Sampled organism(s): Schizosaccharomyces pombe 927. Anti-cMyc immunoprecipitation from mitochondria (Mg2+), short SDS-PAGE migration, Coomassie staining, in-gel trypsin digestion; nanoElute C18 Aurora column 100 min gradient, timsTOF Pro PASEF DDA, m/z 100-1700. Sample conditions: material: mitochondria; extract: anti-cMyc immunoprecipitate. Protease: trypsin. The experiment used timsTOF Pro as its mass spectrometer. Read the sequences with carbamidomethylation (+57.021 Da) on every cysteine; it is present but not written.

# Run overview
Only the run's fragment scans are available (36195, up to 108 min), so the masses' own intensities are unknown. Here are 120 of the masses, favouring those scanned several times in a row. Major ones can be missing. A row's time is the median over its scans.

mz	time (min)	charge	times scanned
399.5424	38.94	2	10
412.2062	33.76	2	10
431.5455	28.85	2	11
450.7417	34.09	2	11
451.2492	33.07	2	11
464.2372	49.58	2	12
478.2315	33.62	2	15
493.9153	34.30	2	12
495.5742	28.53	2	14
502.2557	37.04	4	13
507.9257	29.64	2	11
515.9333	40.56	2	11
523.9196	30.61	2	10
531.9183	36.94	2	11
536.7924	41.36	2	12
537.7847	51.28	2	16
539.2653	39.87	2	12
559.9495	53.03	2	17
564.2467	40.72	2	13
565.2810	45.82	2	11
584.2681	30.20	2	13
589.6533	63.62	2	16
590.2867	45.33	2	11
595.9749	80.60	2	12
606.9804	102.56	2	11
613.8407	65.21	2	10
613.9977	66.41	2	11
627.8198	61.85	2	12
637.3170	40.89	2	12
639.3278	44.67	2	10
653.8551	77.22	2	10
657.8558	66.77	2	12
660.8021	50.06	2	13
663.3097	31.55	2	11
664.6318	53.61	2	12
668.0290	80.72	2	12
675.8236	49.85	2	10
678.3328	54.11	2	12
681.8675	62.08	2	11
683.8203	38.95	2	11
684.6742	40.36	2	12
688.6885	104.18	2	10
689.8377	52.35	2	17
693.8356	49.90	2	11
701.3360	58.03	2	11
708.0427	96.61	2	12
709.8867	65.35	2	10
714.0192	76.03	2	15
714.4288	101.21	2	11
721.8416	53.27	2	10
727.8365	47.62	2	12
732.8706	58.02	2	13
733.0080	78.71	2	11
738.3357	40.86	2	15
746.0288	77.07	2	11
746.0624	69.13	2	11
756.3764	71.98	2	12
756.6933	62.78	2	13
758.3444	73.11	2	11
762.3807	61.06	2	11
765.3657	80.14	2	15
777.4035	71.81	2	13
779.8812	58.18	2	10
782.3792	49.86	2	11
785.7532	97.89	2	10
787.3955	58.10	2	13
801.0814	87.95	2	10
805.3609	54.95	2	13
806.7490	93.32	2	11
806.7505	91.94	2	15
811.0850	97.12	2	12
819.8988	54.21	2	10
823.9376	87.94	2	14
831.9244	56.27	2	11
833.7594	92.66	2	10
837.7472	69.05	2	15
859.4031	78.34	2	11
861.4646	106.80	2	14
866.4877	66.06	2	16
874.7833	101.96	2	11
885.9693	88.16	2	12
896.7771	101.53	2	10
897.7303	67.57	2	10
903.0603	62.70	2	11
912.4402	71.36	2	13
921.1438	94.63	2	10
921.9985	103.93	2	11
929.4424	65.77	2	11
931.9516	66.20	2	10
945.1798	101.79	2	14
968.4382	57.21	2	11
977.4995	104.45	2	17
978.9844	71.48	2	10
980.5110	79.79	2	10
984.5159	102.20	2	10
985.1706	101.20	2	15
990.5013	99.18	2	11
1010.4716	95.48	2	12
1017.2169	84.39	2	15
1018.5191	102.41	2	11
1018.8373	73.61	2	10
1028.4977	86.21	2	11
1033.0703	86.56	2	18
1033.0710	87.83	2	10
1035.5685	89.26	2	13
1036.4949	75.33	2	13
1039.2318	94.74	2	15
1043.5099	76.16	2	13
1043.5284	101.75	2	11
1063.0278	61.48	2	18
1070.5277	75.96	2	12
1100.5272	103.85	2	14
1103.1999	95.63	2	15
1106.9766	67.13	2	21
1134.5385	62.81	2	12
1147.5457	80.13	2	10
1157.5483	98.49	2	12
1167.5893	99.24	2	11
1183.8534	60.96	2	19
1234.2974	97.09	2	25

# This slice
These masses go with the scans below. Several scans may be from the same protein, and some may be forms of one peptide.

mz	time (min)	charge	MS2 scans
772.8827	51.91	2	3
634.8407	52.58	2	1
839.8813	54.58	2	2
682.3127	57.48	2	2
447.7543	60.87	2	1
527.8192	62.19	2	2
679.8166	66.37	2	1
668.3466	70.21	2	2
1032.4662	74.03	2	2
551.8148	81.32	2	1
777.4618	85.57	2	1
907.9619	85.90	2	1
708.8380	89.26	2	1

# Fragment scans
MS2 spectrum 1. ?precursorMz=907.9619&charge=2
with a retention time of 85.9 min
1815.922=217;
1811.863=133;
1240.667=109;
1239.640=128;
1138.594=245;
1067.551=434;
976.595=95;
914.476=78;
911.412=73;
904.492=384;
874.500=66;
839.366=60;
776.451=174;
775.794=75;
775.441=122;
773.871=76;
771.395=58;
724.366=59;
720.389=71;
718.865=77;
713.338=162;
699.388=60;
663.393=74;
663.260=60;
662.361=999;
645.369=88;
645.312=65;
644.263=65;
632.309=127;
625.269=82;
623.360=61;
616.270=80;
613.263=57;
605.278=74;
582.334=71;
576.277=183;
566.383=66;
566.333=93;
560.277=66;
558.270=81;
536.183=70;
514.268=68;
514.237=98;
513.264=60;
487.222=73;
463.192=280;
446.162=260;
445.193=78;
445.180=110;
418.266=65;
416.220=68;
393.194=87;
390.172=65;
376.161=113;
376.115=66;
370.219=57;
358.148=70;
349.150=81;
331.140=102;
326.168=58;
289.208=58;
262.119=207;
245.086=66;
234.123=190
Potential peptides:
1) NFNSLTAYELPNYIR: almost certain
Source protein: Lysophospholipase NTE1 (nte1, Q9USJ4)
Peaks accounted for:
  234.123 a2
  262.119 b2
  331.140 int(FNS-H2O)
  349.150 int(FNS)
  358.148 b3-H2O
  376.161 b3
  445.180 b4-H2O
  446.162 b4-NH3
  463.192 b4
  558.270 b5-H2O
  576.277 b5
  662.361 y5
  720.389 y12^2+
  775.441 y6
  904.492 y7
  911.412 b8
  1067.551 y8
  1138.594 y9
  1239.640 y10

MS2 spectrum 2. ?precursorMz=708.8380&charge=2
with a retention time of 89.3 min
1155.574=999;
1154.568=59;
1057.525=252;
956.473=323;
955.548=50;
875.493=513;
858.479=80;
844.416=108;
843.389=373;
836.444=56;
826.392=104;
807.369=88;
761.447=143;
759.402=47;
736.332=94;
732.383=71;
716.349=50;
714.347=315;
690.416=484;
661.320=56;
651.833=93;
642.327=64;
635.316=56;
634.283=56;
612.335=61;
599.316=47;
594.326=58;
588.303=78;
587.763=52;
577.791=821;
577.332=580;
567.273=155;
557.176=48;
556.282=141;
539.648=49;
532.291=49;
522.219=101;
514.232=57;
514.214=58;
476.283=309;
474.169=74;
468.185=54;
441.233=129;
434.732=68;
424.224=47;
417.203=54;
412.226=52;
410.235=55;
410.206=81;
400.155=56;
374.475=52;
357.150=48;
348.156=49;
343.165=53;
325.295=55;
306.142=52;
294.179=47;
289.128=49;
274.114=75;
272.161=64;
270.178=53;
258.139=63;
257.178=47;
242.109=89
Potential peptides:
1) DFPTLEFGSFEK: almost certain
Source protein: Lysophospholipase NTE1 (nte1, Q9USJ4)
Peaks accounted for:
  441.233 int(PTLE)
  556.282 b5-H2O
  567.273 y5
  577.791 y10^2+
  588.303 int(PTLEF)
  714.347 y6
  843.389 y7
  956.473 y8
  1057.525 y9
  1154.568 y10

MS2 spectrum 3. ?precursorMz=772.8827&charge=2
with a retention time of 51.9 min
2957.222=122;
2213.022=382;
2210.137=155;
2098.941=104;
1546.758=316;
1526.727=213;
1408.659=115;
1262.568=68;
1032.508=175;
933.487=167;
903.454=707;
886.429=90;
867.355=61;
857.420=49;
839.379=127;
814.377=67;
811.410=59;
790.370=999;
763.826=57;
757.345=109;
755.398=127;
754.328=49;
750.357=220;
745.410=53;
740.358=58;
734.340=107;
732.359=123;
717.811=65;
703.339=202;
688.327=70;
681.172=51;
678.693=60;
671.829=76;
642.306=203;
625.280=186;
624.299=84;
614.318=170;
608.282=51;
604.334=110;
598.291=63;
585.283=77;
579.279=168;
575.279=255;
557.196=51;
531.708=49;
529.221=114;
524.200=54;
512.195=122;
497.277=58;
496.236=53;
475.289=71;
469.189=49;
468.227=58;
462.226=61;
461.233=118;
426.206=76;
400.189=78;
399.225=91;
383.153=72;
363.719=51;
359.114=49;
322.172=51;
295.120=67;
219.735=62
Potential peptides:
1) IGLDNEISQNNEAK: almost certain
Source protein: Lysophospholipase NTE1 (nte1, Q9USJ4)
Peaks accounted for:
  399.225 b4
  461.233 y4
  496.236 b5-NH3
  575.279 y5
  614.318 a6
  624.299 b6-H2O
  625.280 b6-NH3
  642.306 b6
  703.339 y6
  755.398 b7
  790.370 y7
  886.429 y8-NH3
  903.454 y8
  1032.508 y9

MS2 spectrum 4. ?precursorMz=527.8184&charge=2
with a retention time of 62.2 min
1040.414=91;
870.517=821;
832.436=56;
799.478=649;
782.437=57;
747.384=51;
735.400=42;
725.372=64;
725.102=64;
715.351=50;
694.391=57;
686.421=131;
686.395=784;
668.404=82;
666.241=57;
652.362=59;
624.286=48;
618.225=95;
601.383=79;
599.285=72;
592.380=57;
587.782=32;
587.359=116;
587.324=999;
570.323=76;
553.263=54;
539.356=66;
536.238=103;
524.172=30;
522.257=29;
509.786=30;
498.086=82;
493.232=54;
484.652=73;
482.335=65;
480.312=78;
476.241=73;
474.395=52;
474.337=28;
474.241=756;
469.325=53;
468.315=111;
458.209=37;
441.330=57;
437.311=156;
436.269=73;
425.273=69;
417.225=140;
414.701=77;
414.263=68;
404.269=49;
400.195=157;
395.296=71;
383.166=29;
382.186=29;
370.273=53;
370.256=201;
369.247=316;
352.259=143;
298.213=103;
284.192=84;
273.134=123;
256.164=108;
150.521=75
Potential peptides:
1) AIALVLGGGGAR: almost certain
Source protein: Lysophospholipase NTE1 (nte1, Q9USJ4)
Peaks accounted for:
  256.164 b3
  298.213 int(IAL)
  369.247 b4
  400.195 y5-NH3
  417.225 y5
  468.315 b5
  474.241 y6
  587.324 y7
  686.395 y8
  782.437 y9-NH3
  799.478 y9
  870.517 y10

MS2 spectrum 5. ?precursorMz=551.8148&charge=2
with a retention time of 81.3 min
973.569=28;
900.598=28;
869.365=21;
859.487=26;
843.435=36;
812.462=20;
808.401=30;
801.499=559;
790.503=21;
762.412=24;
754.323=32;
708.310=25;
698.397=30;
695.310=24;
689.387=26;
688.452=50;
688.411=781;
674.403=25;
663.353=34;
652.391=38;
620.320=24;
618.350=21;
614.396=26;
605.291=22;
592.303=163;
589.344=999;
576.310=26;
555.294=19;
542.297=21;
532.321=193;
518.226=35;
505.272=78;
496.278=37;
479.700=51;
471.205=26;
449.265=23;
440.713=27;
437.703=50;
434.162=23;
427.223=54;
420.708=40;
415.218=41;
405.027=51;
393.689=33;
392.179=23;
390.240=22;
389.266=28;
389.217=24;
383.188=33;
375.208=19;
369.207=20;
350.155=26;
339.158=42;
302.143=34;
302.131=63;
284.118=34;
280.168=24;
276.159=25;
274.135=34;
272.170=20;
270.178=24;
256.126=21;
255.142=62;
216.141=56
Potential peptides:
1) SDVLVGFLPR: almost certain
Source protein: Lysophospholipase NTE1 (nte1, Q9USJ4)
Peaks accounted for:
  255.142 y2-NH3
  270.178 int(LVG)
  272.170 y2
  274.135 a3
  302.131 b3
  415.218 b4
  496.278 b5-H2O
  532.321 y4
  589.344 y5
  688.411 y6
  801.499 y7

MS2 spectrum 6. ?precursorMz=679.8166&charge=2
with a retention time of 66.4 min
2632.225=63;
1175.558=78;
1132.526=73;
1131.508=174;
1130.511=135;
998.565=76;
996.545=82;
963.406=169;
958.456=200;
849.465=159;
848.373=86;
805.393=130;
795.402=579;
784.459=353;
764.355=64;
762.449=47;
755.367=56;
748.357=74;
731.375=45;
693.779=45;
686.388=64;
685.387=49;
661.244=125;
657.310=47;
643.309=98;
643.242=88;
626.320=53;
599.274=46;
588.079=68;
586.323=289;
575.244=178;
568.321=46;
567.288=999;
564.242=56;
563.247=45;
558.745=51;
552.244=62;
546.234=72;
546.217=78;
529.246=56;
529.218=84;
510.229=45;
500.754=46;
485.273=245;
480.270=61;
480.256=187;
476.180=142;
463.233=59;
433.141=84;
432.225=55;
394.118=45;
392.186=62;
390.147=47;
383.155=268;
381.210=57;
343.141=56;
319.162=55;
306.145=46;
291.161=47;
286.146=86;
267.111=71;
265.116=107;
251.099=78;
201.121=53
Potential peptides:
1) EVGDYDISASFR: highly likely
Source protein: Lysophospholipase NTE1 (nte1, Q9USJ4)
Peaks accounted for:
  201.121 a2
  306.145 int(ASF)
  383.155 b4-H2O
  463.233 y4-NH3
  480.256 y4
  546.217 b5-H2O
  567.288 y5
  661.244 b6-H2O
  795.402 y7
  958.456 y8
  1130.511 y10
  1131.508 y10 13C

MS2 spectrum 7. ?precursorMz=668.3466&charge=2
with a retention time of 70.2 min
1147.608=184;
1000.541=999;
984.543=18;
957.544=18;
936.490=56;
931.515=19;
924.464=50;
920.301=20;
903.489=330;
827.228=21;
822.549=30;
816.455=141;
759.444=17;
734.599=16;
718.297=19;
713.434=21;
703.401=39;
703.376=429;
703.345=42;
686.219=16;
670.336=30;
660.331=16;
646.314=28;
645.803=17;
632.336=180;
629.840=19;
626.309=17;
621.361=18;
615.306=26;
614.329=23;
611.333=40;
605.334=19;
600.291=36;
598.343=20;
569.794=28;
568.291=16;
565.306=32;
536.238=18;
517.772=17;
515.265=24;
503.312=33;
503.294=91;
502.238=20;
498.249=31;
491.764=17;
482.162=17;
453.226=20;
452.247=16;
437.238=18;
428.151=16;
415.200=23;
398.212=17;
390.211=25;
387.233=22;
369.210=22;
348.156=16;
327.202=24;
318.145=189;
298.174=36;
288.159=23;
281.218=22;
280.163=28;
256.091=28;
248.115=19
Potential peptides:
1) TSFPSLAEIQSR: almost certain
Source protein: Lysophospholipase NTE1 (nte1, Q9USJ4)
Peaks accounted for:
  280.163 int(PSL-H2O)
  298.174 int(PSL)
  318.145 b3-H2O
  369.210 int(PSLA)
  390.211 y3
  415.200 b4-H2O
  452.247 y8^2+
  491.764 y9-H2O^2+
  503.294 y4
  565.306 y10-H2O^2+
  614.329 y5-H2O
  615.306 b6-H2O
  632.336 y5
  703.376 y6
  816.455 y7
  903.489 y8
  1000.541 y9
  1147.608 y10

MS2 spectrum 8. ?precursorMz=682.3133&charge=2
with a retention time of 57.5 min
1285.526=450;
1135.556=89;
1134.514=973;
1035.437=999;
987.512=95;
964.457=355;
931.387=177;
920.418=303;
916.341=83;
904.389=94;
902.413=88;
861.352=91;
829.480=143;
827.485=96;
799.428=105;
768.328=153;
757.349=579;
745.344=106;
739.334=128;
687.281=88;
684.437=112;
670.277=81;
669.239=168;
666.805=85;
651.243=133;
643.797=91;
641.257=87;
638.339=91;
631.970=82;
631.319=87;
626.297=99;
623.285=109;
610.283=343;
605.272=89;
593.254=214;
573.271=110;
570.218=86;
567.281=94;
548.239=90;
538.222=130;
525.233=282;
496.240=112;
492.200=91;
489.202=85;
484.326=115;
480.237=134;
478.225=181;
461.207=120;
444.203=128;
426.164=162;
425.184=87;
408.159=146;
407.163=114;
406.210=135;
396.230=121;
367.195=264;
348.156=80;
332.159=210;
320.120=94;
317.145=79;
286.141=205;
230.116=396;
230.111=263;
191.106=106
Potential peptides:
1) TQVDYFNEYGK: almost certain
Source protein: Lysophospholipase NTE1 (nte1, Q9USJ4)
Peaks accounted for:
  230.116 b2
  367.195 y3
  425.184 int(YFN)
  426.164 int(DYF)
  444.203 b4
  478.225 y4-H2O
  496.240 y4
  525.233 int(VDYF)
  593.254 y5-NH3
  610.283 y5
  623.285 y10-NH3^2+
  739.334 y6-H2O
  757.349 y6
  902.413 y7-H2O
  920.418 y7
  1035.437 y8
  1134.514 y9

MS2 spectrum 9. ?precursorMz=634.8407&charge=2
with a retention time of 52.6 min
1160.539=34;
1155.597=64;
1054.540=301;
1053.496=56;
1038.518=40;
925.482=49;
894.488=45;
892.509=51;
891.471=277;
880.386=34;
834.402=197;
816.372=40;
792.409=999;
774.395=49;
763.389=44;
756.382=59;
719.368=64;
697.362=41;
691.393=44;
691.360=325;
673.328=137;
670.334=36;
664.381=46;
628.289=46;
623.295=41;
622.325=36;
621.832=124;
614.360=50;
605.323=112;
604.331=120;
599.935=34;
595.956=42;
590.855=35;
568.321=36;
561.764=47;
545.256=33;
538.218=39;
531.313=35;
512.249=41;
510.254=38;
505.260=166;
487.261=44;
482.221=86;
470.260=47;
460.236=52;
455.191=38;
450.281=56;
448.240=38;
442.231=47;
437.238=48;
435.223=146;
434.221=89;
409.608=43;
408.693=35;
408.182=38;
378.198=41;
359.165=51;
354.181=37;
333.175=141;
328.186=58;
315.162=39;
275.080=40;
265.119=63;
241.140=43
Potential peptides:
1) LTYVTSVATGEK: almost certain
Source protein: Lysophospholipase NTE1 (nte1, Q9USJ4)
Peaks accounted for:
  265.119 int(TY)
  315.162 y3-H2O
  333.175 y3
  378.198 b3
  434.221 y4
  437.238 y9-H2O^2+
  505.260 y5
  604.331 y6
  691.360 y7
  774.395 y8-H2O
  792.409 y8
  891.471 y9
  1054.540 y10
  1155.597 y11

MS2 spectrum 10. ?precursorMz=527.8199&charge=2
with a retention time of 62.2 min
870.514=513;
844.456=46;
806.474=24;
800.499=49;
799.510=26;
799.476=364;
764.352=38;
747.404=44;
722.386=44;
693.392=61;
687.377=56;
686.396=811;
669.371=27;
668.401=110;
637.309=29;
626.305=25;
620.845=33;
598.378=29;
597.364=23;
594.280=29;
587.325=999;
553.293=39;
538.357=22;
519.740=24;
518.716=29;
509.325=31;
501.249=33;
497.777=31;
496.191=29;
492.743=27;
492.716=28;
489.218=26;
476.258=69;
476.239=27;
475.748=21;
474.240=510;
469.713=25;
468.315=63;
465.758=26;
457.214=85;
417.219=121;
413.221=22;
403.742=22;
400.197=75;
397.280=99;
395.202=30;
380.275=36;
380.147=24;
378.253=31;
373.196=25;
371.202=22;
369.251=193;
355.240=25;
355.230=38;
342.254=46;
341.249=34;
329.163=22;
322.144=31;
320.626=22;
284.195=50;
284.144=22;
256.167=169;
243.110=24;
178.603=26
Same precursor as scan 4 and at about the same time. Shared peaks include that scan's b4, b5, y5, y6, y7, y8, y9 and y10.
Potential peptides:
1) AIALVLGGGGAR: almost certain
Source protein: Lysophospholipase NTE1 (nte1, Q9USJ4)
Peaks accounted for:
  243.110 int(GGGA)
  256.167 b3
  284.195 int(ALV)
  369.251 b4
  397.280 int(IALV)
  400.197 y5-NH3
  417.219 y5
  457.214 y6-NH3
  468.315 b5
  474.240 y6
  587.325 y7
  669.371 y8-NH3
  686.396 y8
  799.476 y9
  870.514 y10

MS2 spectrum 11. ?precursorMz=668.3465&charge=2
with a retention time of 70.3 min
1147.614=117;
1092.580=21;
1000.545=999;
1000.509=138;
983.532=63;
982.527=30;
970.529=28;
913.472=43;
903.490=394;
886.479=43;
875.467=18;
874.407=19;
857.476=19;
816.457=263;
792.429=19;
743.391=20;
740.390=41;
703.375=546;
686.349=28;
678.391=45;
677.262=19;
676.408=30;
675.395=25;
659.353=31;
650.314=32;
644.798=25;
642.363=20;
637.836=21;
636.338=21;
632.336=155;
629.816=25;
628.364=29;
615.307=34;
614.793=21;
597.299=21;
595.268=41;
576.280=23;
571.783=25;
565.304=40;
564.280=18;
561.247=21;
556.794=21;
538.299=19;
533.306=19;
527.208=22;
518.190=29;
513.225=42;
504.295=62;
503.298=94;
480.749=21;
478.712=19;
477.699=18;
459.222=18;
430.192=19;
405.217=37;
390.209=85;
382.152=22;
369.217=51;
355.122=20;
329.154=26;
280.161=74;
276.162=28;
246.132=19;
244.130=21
The same precursor as scan 7 and at about the same time. The peaks in common include scan 7's y3, y4, y5, y6, y7, y8, y9 and y10.
Potential peptides:
1) TSFPSLAEIQSR: almost certain
Source protein: Lysophospholipase NTE1 (nte1, Q9USJ4)
Peaks accounted for:
  390.209 y3
  503.298 y4
  565.304 y10-H2O^2+
  615.307 b6-H2O
  632.336 y5
  659.353 parent-H2O^2+
  686.349 b7-H2O
  703.375 y6
  816.457 y7
  903.490 y8
  982.527 y9-H2O
  1000.545 y9
  1147.614 y10

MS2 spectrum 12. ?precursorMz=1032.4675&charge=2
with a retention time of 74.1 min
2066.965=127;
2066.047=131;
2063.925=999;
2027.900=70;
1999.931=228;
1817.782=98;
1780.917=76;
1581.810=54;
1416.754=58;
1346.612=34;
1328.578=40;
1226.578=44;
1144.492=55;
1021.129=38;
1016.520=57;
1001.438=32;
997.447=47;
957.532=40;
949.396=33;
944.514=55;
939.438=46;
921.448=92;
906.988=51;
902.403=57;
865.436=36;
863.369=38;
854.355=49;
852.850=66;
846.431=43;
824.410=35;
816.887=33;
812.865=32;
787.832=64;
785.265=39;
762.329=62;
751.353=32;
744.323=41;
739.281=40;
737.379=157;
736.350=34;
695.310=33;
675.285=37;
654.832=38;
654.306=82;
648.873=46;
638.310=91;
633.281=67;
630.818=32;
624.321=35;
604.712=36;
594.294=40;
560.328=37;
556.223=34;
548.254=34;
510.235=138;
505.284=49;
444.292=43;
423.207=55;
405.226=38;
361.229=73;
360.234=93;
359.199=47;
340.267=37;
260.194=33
Potential peptides:
1) GDTTRHGHSGHGQSTQTGSR: about even
Source protein: Filaggrin-2 (FLG2, Q5D862, Homo sapiens), a common contaminant, if the peptide is right
Peaks accounted for:
  736.350 y7
  921.448 y9
  1328.578 b13
  2063.925 parent

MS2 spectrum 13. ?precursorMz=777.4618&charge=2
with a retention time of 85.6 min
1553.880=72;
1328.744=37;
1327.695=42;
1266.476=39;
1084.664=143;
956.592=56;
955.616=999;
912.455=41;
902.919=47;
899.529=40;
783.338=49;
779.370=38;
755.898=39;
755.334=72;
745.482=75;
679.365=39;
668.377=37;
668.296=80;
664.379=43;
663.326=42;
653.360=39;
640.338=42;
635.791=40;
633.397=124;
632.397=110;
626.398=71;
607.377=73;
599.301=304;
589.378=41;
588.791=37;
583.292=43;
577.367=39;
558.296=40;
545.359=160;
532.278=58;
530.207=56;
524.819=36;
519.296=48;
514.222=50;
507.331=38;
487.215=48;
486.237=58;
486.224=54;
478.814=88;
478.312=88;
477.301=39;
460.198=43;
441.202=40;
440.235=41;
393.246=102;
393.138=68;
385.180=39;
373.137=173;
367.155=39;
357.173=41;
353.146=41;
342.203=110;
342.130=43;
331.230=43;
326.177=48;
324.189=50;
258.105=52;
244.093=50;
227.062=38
Potential peptides:
1) IIDQEPLISLTIAK: almost certain
Source protein: Lysophospholipase NTE1 (nte1, Q9USJ4)
Peaks accounted for:
  244.093 int(DQ)
  324.189 b3-H2O
  331.230 y3
  342.203 b3
  357.173 int(IDQ)
  373.137 int(DQE)
  478.312 y9^2+
  478.814 y9^2+ 13C
  545.359 y5
  599.301 b5
  632.397 y6
  664.379 y12^2+
  745.482 y7
  955.616 y9
  1084.664 y10

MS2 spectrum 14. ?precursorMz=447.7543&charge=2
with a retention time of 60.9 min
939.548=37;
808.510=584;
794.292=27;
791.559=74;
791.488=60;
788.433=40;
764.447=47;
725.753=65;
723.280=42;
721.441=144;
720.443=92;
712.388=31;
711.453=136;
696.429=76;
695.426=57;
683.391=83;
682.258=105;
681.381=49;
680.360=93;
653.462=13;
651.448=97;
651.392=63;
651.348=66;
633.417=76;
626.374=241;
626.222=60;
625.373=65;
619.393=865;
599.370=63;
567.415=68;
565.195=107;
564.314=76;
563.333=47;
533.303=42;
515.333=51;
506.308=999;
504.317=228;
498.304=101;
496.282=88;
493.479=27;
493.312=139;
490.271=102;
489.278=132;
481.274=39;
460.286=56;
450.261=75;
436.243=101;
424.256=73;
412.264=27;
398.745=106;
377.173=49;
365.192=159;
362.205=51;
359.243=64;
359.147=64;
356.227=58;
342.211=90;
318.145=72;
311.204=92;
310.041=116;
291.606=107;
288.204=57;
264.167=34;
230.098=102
Potential peptides:
1) SSTLFAIR: almost certain
Source protein: Lysophospholipase NTE1 (nte1, Q9USJ4)
Peaks accounted for:
  288.204 y2
  342.211 y3-NH3
  359.243 y3
  489.278 y4-NH3
  506.308 y4
  619.393 y5
  720.443 y6

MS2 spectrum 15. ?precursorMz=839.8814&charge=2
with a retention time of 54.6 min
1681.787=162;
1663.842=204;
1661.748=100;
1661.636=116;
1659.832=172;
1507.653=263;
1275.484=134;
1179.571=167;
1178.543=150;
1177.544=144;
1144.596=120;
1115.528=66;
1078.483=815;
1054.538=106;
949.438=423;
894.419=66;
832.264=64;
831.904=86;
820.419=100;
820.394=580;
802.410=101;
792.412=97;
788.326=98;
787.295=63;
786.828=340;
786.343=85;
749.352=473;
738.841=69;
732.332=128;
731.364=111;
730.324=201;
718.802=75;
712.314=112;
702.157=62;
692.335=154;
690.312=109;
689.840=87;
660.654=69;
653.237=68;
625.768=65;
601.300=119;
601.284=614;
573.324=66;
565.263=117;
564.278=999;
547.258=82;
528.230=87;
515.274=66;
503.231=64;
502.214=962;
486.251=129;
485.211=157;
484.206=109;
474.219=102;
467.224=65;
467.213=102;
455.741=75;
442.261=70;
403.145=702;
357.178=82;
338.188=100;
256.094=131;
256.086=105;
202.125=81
Potential peptides:
1) DSAEVVEEAGQPEYR: almost certain
Source protein: Lysophospholipase NTE1 (nte1, Q9USJ4)
Peaks accounted for:
  256.094 b3-H2O
  403.145 b4
  467.224 y3
  474.219 a5
  484.206 b5-H2O
  502.214 b5
  547.258 y4-NH3
  564.278 y4
  601.284 b6
  692.335 y5
  712.314 b7-H2O
  730.324 b7
  732.332 y6-NH3
  738.841 y13^2+
  749.352 y6
  820.394 y7
  949.438 y8
  1078.483 y9
  1177.544 y10
  1178.543 y10 13C

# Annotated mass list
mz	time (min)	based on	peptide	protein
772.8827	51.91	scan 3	IGLDNEISQNNEAK	nte1
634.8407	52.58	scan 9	LTYVTSVATGEK	nte1
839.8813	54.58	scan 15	DSAEVVEEAGQPEYR	nte1
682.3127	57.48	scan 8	TQVDYFNEYGK	nte1
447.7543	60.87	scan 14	SSTLFAIR	nte1
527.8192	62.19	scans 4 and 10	AIALVLGGGGAR	nte1
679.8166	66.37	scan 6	EVGDYDISASFR	nte1
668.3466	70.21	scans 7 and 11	TSFPSLAEIQSR	nte1
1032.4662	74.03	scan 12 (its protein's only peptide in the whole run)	GDTTRHGHSGHGQSTQTGSR (uncertain)	FLG2 of Homo sapiens, a contaminant, if the peptide is right (rests on one peptide)
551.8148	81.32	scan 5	SDVLVGFLPR	nte1
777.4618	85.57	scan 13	IIDQEPLISLTIAK	nte1
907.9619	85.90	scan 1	NFNSLTAYELPNYIR	nte1
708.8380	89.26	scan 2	DFPTLEFGSFEK	nte1

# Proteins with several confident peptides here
- Scans 1, 2, 3, 4, 5, 6, 7, 8, 9, 10, 11, 13, 14 and 15: 12 peptides of Lysophospholipase NTE1 (nte1, Q9USJ4). These scans cover residues 184-198, 332-346, 442-453, 611-620, 626-639, 697-707, 723-730, 944-957, 1008-1019, 1220-1243 and 1259-1270 of its 1316 residues.